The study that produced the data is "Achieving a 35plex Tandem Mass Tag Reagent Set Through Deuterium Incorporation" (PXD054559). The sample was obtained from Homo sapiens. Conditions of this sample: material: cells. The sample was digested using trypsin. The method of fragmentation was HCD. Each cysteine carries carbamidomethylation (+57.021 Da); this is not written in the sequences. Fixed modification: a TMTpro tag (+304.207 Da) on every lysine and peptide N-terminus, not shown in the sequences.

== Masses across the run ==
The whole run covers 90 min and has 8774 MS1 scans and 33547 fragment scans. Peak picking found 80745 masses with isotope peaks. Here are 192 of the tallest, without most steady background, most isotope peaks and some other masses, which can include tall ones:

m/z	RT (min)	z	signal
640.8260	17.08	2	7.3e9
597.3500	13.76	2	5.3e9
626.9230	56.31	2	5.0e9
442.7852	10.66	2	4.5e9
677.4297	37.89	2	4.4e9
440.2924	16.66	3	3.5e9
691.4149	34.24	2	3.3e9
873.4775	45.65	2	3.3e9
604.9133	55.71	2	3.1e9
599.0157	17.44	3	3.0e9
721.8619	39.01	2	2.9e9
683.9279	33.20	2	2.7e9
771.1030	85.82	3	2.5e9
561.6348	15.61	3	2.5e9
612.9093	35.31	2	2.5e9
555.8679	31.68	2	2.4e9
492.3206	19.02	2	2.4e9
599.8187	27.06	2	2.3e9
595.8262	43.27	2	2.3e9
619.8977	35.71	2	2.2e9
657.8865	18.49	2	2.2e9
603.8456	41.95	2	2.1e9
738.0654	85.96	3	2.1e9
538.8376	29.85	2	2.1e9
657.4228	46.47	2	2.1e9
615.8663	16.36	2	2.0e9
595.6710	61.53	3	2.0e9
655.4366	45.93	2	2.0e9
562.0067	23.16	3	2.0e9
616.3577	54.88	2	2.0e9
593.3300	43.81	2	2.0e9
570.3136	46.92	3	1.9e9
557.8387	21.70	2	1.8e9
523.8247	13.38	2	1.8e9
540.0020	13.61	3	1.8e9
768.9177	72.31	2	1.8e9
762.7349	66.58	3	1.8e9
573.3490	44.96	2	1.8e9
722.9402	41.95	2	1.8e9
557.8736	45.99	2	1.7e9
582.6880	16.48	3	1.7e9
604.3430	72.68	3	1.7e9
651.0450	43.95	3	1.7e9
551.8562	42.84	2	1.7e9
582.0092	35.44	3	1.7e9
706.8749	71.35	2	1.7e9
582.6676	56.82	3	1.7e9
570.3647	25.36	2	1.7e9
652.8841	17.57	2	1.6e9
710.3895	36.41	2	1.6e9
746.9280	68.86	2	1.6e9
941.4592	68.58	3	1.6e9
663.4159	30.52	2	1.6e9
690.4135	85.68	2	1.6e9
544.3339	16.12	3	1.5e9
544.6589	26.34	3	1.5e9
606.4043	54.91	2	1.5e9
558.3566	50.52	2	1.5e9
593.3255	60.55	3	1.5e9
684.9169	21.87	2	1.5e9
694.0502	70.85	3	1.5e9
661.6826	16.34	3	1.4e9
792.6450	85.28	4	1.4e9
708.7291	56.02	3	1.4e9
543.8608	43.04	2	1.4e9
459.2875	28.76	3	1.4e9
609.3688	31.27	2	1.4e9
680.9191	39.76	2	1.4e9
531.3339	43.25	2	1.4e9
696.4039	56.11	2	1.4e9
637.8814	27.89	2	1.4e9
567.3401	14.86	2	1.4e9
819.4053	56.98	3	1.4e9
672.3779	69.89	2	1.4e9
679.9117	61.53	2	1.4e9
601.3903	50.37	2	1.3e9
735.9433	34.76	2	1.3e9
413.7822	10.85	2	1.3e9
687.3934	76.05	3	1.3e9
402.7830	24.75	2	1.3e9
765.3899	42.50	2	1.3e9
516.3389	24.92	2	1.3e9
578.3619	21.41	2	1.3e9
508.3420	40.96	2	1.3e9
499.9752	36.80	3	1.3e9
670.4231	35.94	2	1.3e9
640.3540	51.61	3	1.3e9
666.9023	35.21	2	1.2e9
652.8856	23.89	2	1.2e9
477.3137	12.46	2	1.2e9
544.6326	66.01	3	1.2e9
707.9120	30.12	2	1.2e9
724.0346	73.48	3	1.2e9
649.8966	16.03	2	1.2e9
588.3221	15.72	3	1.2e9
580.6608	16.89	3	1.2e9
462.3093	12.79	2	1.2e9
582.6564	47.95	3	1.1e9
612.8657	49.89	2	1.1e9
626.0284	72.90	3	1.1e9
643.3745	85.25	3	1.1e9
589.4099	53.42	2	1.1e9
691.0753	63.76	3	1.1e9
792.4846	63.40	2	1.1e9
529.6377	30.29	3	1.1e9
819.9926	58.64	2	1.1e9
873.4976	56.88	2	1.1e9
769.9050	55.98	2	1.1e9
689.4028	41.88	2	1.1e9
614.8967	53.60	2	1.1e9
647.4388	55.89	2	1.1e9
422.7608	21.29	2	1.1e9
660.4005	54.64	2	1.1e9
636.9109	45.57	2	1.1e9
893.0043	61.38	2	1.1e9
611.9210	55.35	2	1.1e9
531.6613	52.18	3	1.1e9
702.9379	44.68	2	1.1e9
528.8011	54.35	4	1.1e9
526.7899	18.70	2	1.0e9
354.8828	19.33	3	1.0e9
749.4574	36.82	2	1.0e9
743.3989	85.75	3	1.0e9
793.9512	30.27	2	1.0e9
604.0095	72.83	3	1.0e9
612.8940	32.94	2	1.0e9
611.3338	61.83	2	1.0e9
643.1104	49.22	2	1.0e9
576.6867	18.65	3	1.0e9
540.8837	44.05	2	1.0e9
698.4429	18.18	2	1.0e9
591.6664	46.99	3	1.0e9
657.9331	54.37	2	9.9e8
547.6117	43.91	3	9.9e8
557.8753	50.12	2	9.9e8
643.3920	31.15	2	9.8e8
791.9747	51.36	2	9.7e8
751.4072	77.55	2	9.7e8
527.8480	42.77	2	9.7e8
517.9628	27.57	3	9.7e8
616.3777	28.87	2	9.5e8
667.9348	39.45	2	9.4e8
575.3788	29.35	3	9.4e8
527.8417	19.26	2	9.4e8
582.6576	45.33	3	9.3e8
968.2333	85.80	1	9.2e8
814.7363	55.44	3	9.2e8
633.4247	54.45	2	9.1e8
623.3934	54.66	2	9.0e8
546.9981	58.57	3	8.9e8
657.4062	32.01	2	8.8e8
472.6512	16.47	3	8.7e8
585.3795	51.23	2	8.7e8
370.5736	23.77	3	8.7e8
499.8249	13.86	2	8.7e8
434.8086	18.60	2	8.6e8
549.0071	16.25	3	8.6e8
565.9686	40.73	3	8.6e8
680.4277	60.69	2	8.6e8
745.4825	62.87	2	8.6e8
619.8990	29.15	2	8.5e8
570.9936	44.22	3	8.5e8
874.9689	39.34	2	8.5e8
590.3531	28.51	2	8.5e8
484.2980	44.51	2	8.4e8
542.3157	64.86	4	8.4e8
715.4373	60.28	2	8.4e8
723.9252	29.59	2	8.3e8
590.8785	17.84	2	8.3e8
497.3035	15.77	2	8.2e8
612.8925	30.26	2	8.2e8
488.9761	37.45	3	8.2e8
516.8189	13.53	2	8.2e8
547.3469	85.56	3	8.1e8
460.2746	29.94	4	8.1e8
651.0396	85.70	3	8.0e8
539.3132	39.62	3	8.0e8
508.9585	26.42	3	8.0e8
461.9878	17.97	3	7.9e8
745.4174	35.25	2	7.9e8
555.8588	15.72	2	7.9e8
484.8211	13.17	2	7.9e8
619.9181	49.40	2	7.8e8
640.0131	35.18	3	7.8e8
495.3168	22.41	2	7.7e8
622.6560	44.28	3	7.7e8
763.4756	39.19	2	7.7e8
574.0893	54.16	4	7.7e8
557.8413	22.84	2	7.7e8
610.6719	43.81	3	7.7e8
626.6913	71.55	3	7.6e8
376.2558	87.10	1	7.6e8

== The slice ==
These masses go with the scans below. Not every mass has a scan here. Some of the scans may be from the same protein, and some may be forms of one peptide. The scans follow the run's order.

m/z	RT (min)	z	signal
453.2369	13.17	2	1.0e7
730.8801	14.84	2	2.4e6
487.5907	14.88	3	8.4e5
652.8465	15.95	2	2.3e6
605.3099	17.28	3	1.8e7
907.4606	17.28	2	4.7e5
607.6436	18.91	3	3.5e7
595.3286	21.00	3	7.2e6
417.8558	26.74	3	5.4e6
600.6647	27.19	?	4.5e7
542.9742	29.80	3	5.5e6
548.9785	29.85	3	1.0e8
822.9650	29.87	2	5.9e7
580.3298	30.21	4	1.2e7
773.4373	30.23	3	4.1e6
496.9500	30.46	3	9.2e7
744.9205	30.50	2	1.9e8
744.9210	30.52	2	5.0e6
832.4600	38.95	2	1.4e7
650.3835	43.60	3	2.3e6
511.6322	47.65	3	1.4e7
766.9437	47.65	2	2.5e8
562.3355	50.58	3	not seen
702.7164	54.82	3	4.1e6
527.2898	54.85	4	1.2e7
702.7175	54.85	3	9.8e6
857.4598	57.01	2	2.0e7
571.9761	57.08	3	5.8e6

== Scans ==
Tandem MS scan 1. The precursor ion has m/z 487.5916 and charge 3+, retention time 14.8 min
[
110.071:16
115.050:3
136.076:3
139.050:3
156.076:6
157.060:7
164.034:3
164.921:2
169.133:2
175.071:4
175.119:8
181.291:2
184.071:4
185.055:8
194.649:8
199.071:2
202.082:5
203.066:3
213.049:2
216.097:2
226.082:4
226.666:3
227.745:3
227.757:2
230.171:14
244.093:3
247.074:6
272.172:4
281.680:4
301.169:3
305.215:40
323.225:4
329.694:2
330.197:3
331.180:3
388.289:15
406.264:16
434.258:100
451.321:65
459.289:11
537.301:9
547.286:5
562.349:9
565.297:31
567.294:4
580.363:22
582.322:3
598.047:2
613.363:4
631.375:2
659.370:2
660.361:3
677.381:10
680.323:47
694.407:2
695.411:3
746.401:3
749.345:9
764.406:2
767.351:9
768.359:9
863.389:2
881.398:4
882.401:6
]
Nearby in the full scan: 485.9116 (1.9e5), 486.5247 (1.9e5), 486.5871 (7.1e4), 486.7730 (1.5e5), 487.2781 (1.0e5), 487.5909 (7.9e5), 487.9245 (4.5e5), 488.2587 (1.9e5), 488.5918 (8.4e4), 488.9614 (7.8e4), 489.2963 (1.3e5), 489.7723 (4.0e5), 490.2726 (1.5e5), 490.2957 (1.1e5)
Assigned peaks: 175.071 internal-DS-CO | 184.071 internal-SN-H2O | 185.055 internal-DS-H2O | 202.082 internal-SN | 203.066 internal-DS | 216.097 internal-NE-CO | 226.082 internal-NE-H2O | 244.093 internal-NE | 247.074 internal-MD | 281.680 y2-H2O^2 | 305.215 cleaved tag | 406.264 a1 | 434.258 b1 | 451.321 y1 | 537.301 a2 | 547.286 b2-H2O | 562.349 y2-H2O | 565.297 b2 | 580.363 y2 | 677.381 y3-NH3 | 680.323 b3 | 694.407 y3 | 749.345 b4-H2O | 764.406 y4-NH3 | 767.351 b4 | 863.389 b5-H2O | 881.398 b5
Candidates, best first:
* EMDSNEK	very high, 99%
From: Sal-like protein 2 (SALL2, Q9Y467)

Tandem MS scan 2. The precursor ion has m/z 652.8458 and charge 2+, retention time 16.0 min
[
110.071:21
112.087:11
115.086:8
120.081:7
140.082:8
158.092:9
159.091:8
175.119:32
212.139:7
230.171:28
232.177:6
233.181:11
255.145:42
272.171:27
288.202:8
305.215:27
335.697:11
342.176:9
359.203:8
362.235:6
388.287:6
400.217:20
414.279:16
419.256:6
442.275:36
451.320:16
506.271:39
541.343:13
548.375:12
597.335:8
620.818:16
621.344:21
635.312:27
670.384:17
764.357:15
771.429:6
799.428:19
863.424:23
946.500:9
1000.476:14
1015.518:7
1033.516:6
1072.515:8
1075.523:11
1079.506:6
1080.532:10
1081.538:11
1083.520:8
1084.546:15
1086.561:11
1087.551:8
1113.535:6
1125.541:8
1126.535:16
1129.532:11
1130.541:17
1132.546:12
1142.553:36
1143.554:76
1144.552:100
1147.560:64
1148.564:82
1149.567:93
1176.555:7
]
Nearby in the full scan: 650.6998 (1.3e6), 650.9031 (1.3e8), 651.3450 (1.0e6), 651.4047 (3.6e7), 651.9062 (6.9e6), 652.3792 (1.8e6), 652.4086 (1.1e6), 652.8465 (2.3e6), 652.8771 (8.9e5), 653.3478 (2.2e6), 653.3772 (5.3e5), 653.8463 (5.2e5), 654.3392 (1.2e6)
Assigned peaks: 110.071 imm(H) | 112.087 imm(R-NH3) | 120.081 imm(F) | 158.092 y1-NH3 | 175.119 y1 | 255.145 y2-NH3 | 272.171 y2 | 305.215 cleaved tag | 342.176 y3-NH3 | 359.203 y3 | 400.217 b4^2 | 414.279 a1 | 442.275 b1 | 506.271 y4 | 541.343 b2 | 635.312 y5 | 670.384 b3 | 764.357 y6 | 771.429 a4 | 799.428 b4 | 863.424 y7 | 946.500 b5 | 1015.518 b6-H2O | 1033.516 b6
Candidates, best first:
* HVEEFSPR	high, 90%
From: DNA replication licensing factor MCM6 (MCM6, Q14566)

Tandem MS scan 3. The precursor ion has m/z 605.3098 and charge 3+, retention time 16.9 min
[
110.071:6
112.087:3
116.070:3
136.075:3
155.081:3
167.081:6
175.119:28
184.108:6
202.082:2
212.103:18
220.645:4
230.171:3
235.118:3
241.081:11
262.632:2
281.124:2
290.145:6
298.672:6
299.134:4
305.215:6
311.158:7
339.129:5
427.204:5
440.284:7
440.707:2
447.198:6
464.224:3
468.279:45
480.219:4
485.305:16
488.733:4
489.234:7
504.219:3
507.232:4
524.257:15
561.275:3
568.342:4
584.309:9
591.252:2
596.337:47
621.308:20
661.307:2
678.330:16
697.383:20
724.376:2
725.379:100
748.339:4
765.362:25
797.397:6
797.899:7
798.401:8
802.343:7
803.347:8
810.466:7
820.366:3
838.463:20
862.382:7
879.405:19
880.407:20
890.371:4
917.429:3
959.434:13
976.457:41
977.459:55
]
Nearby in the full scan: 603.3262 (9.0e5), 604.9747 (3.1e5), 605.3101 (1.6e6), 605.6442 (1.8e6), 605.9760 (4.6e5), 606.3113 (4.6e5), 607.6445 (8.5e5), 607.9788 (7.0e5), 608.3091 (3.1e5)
Assigned peaks: 110.071 imm(H) | 112.087 imm(R-NH3) | 136.075 imm(Y) | 155.081 internal-GP | 175.119 y1 | 184.108 internal-PN-CO | 202.082 internal-NS | 212.103 internal-PN | 235.118 internal-PH | 262.632 y4^2 | 281.124 internal-PNS-H2O | 290.145 y2 | 299.134 internal-PNS | 305.215 cleaved tag | 311.158 y5^2 | 427.204 y3 | 440.284 a1 | 447.198 internal-PPHD | 468.279 b1 | 480.219 y9-NH3^2 | 488.733 y9^2 | 507.232 y4-NH3 | 524.257 y4 | 568.342 a2 | 596.337 b2 | 621.308 y5 | 661.307 y6-NH3 | 678.330 y6 | 697.383 a3 | 725.379 b3 | 748.339 y7-NH3 | 765.362 y7 | 810.466 a4 | 838.463 b4 | 862.382 y8-NH3 | 879.405 y8 | 880.407 y8 M+1 | 959.434 y9-NH3 | 976.457 y9
Candidates, best first:
* YQELPNSGPPHDR	very high, 99%
From: Interferon-induced, double-stranded RNA-activated protein kinase (EIF2AK2, P19525)

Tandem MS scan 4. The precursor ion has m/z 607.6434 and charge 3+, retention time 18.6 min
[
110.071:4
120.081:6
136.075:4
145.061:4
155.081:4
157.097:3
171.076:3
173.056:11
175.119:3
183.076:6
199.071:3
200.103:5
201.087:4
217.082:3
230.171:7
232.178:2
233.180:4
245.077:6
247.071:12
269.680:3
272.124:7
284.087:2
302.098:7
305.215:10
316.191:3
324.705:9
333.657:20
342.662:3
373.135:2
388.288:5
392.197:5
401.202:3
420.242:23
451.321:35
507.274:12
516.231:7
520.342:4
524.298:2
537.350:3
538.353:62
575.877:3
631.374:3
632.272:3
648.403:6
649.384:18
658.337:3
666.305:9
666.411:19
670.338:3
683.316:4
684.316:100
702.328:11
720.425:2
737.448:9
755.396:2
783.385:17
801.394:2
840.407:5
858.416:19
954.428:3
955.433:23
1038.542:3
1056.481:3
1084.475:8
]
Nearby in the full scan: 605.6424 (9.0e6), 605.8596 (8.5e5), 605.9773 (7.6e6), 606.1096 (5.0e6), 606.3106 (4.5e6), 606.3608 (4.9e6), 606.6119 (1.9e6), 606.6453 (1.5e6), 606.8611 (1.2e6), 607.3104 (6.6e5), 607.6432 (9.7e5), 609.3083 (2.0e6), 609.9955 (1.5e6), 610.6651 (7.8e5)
Assigned peaks: no assignments
Candidates, best first: none found

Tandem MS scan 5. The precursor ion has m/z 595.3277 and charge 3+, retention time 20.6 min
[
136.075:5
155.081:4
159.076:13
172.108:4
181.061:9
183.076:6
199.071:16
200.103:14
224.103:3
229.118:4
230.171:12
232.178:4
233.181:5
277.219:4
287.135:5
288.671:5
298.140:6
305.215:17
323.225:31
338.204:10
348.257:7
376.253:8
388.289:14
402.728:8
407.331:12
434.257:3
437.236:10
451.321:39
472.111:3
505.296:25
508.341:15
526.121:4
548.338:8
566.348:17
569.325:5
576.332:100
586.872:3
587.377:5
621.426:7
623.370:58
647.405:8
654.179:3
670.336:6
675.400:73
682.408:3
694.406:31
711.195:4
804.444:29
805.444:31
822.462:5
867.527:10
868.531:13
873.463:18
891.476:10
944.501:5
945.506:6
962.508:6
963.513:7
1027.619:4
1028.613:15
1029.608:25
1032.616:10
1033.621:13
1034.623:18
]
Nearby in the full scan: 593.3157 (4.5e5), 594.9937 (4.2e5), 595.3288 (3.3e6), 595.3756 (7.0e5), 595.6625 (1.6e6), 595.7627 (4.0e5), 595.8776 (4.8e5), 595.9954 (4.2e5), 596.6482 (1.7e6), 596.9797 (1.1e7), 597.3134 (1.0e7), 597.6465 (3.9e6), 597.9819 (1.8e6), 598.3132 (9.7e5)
Assigned peaks: 159.076 internal-SA | 172.108 internal-AQ-CO | 200.103 internal-AQ | 229.118 internal-VE | 287.135 internal-SAQ | 305.215 cleaved tag | 348.257 a1 | 376.253 b1 | 402.728 y5-H2O^2 | 451.321 y1 | 505.296 b2 | 548.338 a3 | 566.348 y2 | 576.332 b3 | 623.370 y3 | 647.405 a4 | 675.400 b4 | 694.406 y4 | 804.444 b5 | 805.444 y5-NH3 | 822.462 y5 | 873.463 b6-H2O | 891.476 b6 | 944.501 b7-H2O | 962.508 b7 | 963.513 y7-NH3
Candidates, best first:
* AEAVESAQAGDK	very high, 99%
From: DNA replication licensing factor MCM6 (MCM6, Q14566)

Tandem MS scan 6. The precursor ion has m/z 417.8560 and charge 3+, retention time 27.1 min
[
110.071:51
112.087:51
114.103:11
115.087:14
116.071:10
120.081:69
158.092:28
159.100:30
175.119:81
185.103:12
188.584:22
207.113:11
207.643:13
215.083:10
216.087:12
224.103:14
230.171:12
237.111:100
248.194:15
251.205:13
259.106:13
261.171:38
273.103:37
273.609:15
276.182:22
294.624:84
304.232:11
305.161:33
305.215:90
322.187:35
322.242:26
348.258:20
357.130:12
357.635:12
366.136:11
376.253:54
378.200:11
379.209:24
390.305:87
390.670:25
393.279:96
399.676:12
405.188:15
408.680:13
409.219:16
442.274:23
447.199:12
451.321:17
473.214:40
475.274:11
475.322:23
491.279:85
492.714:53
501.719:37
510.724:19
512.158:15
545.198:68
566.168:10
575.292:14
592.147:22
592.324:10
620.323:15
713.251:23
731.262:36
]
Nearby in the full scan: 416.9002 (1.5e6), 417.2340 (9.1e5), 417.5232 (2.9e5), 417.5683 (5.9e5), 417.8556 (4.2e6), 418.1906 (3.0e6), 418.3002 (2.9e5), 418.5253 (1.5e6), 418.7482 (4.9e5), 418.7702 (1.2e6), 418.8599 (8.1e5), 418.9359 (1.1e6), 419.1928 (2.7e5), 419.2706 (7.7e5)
Assigned peaks: no assignments
Candidates, best first: unassigned

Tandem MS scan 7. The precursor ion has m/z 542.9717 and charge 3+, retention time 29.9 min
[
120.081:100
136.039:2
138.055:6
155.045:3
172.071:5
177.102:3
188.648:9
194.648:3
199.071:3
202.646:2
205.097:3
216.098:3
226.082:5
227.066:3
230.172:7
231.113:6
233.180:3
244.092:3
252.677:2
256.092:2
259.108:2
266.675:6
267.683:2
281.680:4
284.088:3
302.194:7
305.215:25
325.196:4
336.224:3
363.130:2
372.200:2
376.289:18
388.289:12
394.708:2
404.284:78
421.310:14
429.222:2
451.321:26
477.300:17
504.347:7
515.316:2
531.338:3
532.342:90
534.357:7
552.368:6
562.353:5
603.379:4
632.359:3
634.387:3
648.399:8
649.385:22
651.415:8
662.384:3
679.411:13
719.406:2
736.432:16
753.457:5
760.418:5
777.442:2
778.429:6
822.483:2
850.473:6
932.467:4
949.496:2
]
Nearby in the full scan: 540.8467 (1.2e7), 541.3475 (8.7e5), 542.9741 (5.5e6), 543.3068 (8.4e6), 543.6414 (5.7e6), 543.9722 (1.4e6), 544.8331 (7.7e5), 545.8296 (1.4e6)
Assigned peaks: 120.081 imm(F) | 172.071 internal-GN | 177.102 internal-FG-CO | 205.097 internal-FG | 216.098 internal-NT | 226.082 internal-NE(-h2o) | 267.683 y2-H2O^2 | 305.215 cleaved tag | 325.196 y3-NH3^2 | 376.289 a1 | 404.284 b1 | 451.321 y1 | 504.347 a2 | 515.316 b2-NH3 | 532.342 b2 | 534.357 y2-H2O | 552.368 y2 | 648.399 y3-H2O | 649.385 y3-NH3 | 651.415 a3 | 662.384 b3-NH3 | 679.411 b3 | 719.406 b4-NH3 | 736.432 b4 | 760.418 y4-NH3 | 777.442 y4 | 822.483 a5 | 850.473 b5
Candidates, best first:
* VQFGNE(-h2o)NTK	low, 60%
* VQFGNENT(-h2o)K	very low, 25%
Too few site-determining ions to place the modification firmly.
From: RNA-binding protein 26 (RBM26, Q5T8P6)

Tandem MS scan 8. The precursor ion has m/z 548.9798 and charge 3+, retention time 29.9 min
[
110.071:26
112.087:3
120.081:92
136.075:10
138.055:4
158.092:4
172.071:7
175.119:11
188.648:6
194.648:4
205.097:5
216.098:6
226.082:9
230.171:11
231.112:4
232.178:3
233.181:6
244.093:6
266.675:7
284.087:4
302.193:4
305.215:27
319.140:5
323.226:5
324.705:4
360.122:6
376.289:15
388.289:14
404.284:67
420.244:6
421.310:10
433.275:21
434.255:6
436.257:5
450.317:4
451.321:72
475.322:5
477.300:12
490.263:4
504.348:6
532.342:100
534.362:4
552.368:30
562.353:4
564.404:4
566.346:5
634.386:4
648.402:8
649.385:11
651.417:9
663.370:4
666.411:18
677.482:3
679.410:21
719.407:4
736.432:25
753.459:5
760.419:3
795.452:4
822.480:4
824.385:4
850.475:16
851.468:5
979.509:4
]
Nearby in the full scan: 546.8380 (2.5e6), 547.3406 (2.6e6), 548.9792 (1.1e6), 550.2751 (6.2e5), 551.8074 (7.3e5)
Assigned peaks: 120.081 imm(F) | 172.071 internal-GN | 205.097 internal-FG | 216.098 internal-NT | 226.082 internal-NE-H2O | 244.093 internal-NE | 305.215 cleaved tag | 319.140 internal-FGN | 324.705 y3-H2O^2 | 376.289 a1 | 404.284 b1 | 451.321 y1 | 504.348 a2 | 532.342 b2 | 534.362 y2-H2O | 552.368 y2 | 648.402 y3-H2O | 649.385 y3-NH3 | 651.417 a3 | 666.411 y3 | 679.410 b3 | 719.407 b4-NH3 | 736.432 b4 | 795.452 y4 | 822.480 a5 | 850.475 b5 | 979.509 b6
Candidates, best first:
* VQFGNENTK	very high, 99%
From: RNA-binding protein 26 (RBM26, Q5T8P6)

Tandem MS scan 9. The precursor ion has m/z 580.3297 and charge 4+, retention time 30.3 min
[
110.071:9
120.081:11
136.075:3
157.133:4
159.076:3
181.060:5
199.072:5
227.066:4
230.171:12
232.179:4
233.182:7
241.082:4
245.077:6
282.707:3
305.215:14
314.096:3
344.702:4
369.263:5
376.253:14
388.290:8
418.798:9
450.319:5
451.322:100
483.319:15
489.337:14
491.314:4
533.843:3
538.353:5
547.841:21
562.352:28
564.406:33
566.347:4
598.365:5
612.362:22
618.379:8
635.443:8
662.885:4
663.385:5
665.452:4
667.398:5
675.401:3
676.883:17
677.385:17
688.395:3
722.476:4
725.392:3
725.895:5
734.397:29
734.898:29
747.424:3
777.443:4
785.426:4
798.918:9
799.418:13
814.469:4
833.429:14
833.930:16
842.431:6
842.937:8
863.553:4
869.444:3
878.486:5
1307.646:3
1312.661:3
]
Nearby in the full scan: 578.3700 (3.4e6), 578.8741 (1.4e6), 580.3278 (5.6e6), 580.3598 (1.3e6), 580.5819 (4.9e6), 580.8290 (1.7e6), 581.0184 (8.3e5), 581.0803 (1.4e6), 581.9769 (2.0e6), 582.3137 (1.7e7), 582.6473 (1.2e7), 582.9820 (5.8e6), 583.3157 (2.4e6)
Assigned peaks: 159.076 internal-SA | 227.066 internal-ED-H2O | 245.077 internal-ED | 282.707 y2^2 | 305.215 cleaved tag | 369.263 b1^2 | 418.798 b2^2 | 451.322 y1 | 483.319 b3^2 | 547.841 b4^2 | 564.406 y2 | 612.362 b5^2 | 635.443 y3 | 676.883 b6^2 | 677.385 b6^2 M+1 | 722.476 y4 | 725.392 b7-H2O^2 | 725.895 b7-H2O^2 M+1 | 734.397 b7^2 | 734.898 b7^2 M+1 | 798.918 b8^2 | 799.418 b8^2 M+1 | 833.429 b9-H2O^2 | 833.930 b9-H2O^2 M+1 | 842.431 b9^2 | 842.937 b9^2 M+1 | 869.444 b10-NH3^2
Candidates, best first:
* KVEEEEDESALK	very high, 99%
From: DNA replication licensing factor MCM6 (MCM6, Q14566)

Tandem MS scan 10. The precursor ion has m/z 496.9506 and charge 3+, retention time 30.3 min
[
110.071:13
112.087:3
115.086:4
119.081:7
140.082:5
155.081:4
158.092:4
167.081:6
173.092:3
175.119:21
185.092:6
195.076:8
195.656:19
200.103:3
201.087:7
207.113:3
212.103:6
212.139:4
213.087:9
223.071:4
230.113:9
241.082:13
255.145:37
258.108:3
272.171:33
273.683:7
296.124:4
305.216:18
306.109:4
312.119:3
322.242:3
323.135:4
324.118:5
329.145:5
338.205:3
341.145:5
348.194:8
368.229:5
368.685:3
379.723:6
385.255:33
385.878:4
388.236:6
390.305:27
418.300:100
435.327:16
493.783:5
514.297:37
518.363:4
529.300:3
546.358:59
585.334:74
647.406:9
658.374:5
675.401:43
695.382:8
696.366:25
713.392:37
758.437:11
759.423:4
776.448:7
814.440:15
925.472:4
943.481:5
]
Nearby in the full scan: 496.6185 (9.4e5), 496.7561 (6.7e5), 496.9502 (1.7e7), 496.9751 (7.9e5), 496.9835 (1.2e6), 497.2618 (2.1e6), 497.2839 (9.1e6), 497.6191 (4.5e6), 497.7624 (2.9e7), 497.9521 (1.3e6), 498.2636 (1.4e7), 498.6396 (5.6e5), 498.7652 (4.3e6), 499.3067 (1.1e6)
Assigned peaks: 112.087 imm(R-NH3) | 158.092 y1-NH3 | 173.092 internal-AE-CO | 175.119 y1 | 200.103 internal-QA | 201.087 internal-AE | 212.103 internal-TQ-H2O | 230.113 internal-TQ | 255.145 y2-NH3 | 258.108 internal-QE | 272.171 y2 | 305.216 cleaved tag | 329.145 internal-QAE | 348.194 y6-H2O^2 | 368.229 y3-NH3 | 385.255 y3 | 390.305 a1 | 418.300 b1 | 514.297 y4 | 518.363 a2 | 546.358 b2 | 585.334 y5 | 647.406 a3 | 658.374 b3-NH3 | 675.401 b3 | 695.382 y6-H2O | 696.366 y6-NH3 | 713.392 y6 | 758.437 b4-H2O | 759.423 b4-NH3 | 776.448 b4 | 814.440 y7 | 925.472 y8-H2O | 943.481 y8
Candidates, best first:
* IQETQAELPR	very high, 99%
From: DNA replication licensing factor MCM6 (MCM6, Q14566)

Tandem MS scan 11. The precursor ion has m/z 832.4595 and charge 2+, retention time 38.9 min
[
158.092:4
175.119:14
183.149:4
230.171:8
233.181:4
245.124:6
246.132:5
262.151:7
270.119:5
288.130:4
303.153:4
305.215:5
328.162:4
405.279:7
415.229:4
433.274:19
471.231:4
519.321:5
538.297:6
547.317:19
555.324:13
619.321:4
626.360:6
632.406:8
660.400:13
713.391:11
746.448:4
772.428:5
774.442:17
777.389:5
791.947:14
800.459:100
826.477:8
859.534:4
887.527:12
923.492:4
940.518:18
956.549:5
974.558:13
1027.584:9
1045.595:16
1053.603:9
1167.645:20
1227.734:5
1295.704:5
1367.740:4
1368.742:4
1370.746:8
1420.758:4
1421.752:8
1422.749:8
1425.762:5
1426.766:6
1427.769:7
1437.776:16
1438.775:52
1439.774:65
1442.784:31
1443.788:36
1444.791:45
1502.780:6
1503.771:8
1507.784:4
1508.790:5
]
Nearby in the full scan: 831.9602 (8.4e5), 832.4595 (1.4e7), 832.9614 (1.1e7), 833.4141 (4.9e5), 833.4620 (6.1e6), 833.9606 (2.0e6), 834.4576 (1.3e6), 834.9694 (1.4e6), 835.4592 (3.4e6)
Assigned peaks: 158.092 y1-NH3 | 175.119 y1 | 245.124 y2-NH3 | 262.151 y2 | 305.215 cleaved tag | 405.279 a1 | 433.274 b1 | 519.321 a2 | 547.317 b2 | 555.324 y5-CH4SO | 619.321 y5 | 626.360 y6-CH4SO | 632.406 a3 | 660.400 b3 | 713.391 y7-CH4SO | 746.448 a4 | 774.442 b4 | 777.389 y7 | 800.459 prec-CH4SO^2 | 826.477 y8-CH4SO | 859.534 a5 | 887.527 b5 | 940.518 y9-CH4SO | 956.549 b6-H2O | 974.558 b6 | 1027.584 b7-H2O | 1045.595 b7 | 1053.603 y10-CH4SO | 1167.645 y11-CH4SO
Candidates, best first:
* QNINLSAPIM(ox)SR	very high, 99%
From: DNA replication licensing factor MCM6 (MCM6, Q14566)

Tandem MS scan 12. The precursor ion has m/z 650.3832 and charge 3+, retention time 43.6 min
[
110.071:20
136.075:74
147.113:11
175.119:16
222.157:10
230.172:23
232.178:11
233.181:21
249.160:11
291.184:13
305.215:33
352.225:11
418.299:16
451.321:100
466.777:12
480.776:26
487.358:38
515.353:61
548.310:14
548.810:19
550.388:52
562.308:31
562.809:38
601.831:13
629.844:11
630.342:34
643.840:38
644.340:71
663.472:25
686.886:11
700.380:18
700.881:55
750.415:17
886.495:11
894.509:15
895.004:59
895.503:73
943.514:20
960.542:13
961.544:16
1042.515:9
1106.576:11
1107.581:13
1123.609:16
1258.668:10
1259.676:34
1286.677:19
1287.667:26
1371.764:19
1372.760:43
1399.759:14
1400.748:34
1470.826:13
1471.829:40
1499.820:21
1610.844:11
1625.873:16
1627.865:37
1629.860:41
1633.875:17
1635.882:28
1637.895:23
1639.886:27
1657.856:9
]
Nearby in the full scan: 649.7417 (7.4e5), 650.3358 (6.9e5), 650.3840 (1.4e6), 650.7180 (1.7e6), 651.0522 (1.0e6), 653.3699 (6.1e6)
Assigned peaks: 136.075 imm(Y) | 305.215 cleaved tag | 352.225 b3^2 | 418.299 b1 | 451.321 y1 | 480.776 b5^2 | 550.388 y2 | 562.308 b6^2 | 562.809 b6^2 M+1 | 643.840 b7^2 | 663.472 y3 | 700.380 b8^2 | 943.514 b5-NH3 | 960.542 b5 | 961.544 b5 M+1 | 1106.576 b6-NH3 | 1107.581 b6-NH3 M+1 | 1123.609 b6 | 1286.677 b7 | 1371.764 a8 | 1399.759 b8
Candidates, best first:
* IREQEYYLVK	very high, 99%
From: Histone-lysine N-methyltransferase SUV39H1 (SUV39H1, O43463)

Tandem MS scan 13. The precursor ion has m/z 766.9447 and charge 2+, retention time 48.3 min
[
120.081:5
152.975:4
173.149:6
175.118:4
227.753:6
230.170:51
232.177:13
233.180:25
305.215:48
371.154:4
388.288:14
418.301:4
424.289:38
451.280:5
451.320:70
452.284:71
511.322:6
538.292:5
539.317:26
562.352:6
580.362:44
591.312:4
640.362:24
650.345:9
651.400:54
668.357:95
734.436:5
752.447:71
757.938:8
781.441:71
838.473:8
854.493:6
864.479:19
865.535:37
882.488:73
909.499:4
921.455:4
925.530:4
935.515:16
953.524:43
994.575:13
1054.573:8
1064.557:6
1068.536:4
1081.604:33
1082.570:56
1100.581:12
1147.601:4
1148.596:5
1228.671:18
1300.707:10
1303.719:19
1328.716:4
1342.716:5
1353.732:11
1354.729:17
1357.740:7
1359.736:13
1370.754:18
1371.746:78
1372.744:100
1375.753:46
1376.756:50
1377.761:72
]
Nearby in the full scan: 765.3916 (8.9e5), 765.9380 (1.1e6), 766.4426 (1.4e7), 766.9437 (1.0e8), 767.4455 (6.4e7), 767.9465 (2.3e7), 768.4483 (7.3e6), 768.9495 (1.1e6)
Assigned peaks: 120.081 imm(F) | 305.215 cleaved tag | 424.289 a1 | 451.320 y1 | 452.284 b1 | 511.322 a2 | 539.317 b2 | 562.352 y2-H2O | 580.362 y2 | 640.362 a3 | 650.345 b3-H2O | 651.400 y3 | 668.357 b3 | 734.436 y4-H2O | 752.447 y4 | 757.938 prec-H2O^2 | 781.441 b4 | 854.493 a5 | 864.479 b5-H2O | 865.535 y5 | 882.488 b5 | 925.530 a6 | 935.515 b6-H2O | 953.524 b6 | 994.575 y6 | 1054.573 a7 | 1064.557 b7-H2O | 1081.604 y7 | 1082.570 b7
Candidates, best first:
* FSELTAEK	very high, 99%
From: T-complex protein 1 subunit epsilon (CCT5, P48643)

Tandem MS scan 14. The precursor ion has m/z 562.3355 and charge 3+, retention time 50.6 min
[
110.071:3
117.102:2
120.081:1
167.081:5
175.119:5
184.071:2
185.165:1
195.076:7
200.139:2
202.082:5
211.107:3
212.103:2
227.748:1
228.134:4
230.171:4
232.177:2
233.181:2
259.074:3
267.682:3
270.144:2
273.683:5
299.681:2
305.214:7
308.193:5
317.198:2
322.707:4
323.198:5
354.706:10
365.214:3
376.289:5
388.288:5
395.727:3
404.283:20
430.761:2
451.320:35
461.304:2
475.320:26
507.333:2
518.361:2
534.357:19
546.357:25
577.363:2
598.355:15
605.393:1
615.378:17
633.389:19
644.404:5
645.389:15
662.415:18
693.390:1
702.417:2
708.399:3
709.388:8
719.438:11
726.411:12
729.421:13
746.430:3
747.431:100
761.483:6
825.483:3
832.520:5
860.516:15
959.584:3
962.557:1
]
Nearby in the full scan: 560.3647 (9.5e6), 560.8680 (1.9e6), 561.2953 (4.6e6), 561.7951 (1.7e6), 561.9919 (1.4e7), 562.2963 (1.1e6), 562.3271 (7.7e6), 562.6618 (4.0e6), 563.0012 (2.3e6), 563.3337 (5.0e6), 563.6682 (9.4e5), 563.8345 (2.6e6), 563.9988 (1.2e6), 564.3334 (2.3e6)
Assigned peaks: 184.071 internal-SN-H2O | 200.139 internal-NI-CO | 202.082 internal-SN | 228.134 internal-NI | 267.682 y2-CH4SO^2 | 299.681 y2^2 | 305.214 cleaved tag | 376.289 a1 | 404.283 b1 | 451.320 y1 | 475.320 b2 | 518.361 a3 | 534.357 y2-CH4SO | 546.357 b3 | 598.355 y2 | 605.393 a4 | 615.378 b4-H2O | 633.389 b4 | 662.415 y3-CH4SO | 708.399 y3-H2O | 709.388 y3-NH3 | 719.438 a5 | 726.411 y3 | 729.421 b5-H2O | 747.431 b5 | 761.483 y4-CH4SO | 825.483 y4 | 832.520 a6 | 860.516 b6 | 959.584 b7
Candidates, best first:
* VAASNIVQM(ox)K	very high, 99%
From: Proteasome subunit beta type-2 (PSMB2, P49721)

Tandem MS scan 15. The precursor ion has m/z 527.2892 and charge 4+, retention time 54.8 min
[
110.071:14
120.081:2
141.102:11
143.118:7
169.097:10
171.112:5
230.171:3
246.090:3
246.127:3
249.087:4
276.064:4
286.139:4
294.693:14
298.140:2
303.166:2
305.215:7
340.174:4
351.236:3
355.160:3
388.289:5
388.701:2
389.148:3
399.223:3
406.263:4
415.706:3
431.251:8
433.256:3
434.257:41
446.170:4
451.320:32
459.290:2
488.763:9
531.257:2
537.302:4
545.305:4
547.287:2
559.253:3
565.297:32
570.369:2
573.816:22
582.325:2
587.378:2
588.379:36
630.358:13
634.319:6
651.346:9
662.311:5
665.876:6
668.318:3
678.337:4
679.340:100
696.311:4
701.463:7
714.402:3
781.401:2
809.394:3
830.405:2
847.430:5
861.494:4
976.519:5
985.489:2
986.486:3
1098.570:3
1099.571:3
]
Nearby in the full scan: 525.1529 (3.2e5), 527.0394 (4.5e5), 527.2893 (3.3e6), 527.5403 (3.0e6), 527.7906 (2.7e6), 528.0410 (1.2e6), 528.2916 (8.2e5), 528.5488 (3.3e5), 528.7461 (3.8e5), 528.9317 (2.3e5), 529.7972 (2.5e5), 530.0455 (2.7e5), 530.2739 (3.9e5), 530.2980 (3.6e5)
Assigned peaks: 110.071 imm(H) | 141.102 internal-PA-CO | 143.118 internal-LG-CO | 169.097 internal-PA | 171.112 internal-LG | 246.090 internal-MN | 276.064 internal-DC | 286.139 internal-GID | 294.693 y2^2 | 305.215 cleaved tag | 351.236 y3^2 | 389.148 internal-IDC | 399.223 internal-LGID | 406.263 a1 | 431.251 y4^2 | 434.257 b1 | 446.170 internal-GIDC | 451.320 y1 | 488.763 y5^2 | 537.302 a2 | 545.305 y6^2 | 547.287 b2-H2O | 565.297 b2 | 570.369 y2-H2O | 573.816 y7^2 | 588.379 y2 | 630.358 y8^2 | 651.346 a3 | 662.311 b3-NH3 | 665.876 y9^2 | 679.340 b3 | 701.463 y3 | 714.402 y10^2 | 830.405 b5-NH3 | 847.430 b5 | 861.494 y4 | 976.519 y5
Candidates, best first:
* EMNPALGIDCLHK	very high, 99%
From: T-complex protein 1 subunit epsilon (CCT5, P48643)

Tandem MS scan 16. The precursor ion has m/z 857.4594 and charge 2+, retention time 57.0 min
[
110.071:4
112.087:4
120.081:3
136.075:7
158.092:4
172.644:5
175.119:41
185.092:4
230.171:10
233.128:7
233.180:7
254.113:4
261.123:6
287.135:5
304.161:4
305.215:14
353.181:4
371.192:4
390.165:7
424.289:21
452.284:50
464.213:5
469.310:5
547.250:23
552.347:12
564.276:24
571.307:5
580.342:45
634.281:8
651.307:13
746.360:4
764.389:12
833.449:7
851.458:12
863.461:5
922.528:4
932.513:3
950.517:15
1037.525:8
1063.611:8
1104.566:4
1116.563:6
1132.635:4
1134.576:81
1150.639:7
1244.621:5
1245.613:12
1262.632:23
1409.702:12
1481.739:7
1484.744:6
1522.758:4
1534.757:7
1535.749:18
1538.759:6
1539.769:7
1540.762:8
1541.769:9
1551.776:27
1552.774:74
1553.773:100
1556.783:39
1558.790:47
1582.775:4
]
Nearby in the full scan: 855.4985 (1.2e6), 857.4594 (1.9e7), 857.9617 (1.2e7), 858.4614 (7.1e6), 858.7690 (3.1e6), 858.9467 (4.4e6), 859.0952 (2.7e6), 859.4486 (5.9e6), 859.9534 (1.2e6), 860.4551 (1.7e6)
Assigned peaks: 112.087 imm(R-NH3) | 120.081 imm(F) | 136.075 imm(Y) | 158.092 y1-NH3 | 175.119 y1 | 185.092 internal-PS | 233.128 internal-PY-CO | 261.123 internal-PY | 287.135 y2-NH3 | 304.161 y2 | 305.215 cleaved tag | 371.192 internal-PSSV | 390.165 internal-PYE | 424.289 a1 | 452.284 b1 | 547.250 y4-NH3 | 552.347 a2 | 564.276 y4 | 571.307 internal-PSSVLS | 580.342 b2 | 634.281 y5-NH3 | 651.307 y5 | 764.389 y6 | 833.449 b5-H2O | 851.458 b5 | 863.461 y7 | 922.528 a6 | 932.513 b6-H2O | 950.517 b6 | 1037.525 y9 | 1063.611 b7 | 1116.563 y10-H2O | 1132.635 b8-H2O | 1134.576 y10 | 1150.639 b8 | 1244.621 y11-H2O | 1245.613 y11-NH3 | 1262.632 y11 | 1522.758 b11-NH3
Candidates, best first:
* FQPSSVLSPYER	very high, 99%
From: tRNA-splicing endonuclease subunit Sen54 (TSEN54, Q7Z6J9)

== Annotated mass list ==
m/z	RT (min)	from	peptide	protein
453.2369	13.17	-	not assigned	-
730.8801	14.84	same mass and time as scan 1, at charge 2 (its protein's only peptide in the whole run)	EMDSNEK	SALL2 (rests on one peptide)
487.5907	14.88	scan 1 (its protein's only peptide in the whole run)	EMDSNEK	SALL2 (rests on one peptide)
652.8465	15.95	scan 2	HVEEFSPR	MCM6
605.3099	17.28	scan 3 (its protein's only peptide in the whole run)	YQELPNSGPPHDR	EIF2AK2 (rests on one peptide)
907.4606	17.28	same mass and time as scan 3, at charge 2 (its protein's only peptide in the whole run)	YQELPNSGPPHDR	EIF2AK2 (rests on one peptide)
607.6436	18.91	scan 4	not assigned	-
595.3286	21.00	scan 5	AEAVESAQAGDK	MCM6
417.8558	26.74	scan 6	not assigned	-
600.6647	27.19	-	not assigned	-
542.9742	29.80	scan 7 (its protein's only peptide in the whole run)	VQFGNE(-h2o)NTK (site uncertain)	RBM26 (rests on one peptide)
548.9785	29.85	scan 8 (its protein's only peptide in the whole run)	VQFGNENTK	RBM26 (rests on one peptide)
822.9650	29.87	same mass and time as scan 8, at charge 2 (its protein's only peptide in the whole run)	VQFGNENTK	RBM26 (rests on one peptide)
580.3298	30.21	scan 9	KVEEEEDESALK	MCM6
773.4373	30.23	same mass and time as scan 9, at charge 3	KVEEEEDESALK	MCM6
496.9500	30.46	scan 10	IQETQAELPR	MCM6
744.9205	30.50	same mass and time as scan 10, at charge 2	IQETQAELPR	MCM6
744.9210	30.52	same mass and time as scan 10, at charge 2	IQETQAELPR	MCM6
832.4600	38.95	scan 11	QNINLSAPIM(ox)SR	MCM6
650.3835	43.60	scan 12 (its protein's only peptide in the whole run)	IREQEYYLVK	SUV39H1 (rests on one peptide)
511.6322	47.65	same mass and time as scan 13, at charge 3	FSELTAEK	CCT5
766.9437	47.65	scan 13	FSELTAEK	CCT5
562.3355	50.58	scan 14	VAASNIVQM(ox)K	PSMB2
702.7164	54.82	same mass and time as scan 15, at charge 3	EMNPALGIDCLHK	CCT5
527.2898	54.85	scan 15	EMNPALGIDCLHK	CCT5
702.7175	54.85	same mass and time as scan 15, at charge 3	EMNPALGIDCLHK	CCT5
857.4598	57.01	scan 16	FQPSSVLSPYER	TSEN54
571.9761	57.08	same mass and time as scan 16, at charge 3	FQPSSVLSPYER	TSEN54

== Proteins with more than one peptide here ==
- Scans 2, 5, 9, 10 and 11: 5 peptides of DNA replication licensing factor MCM6 (MCM6, Q14566). These scans cover residues 208-217, 230-241, 408-415, 518-529 and 733-744 of its 821 residues.
- Scans 13 and 15: 2 peptides of T-complex protein 1 subunit epsilon (CCT5, P48643). These scans cover residues 345-352 and 484-496 of its 541 residues.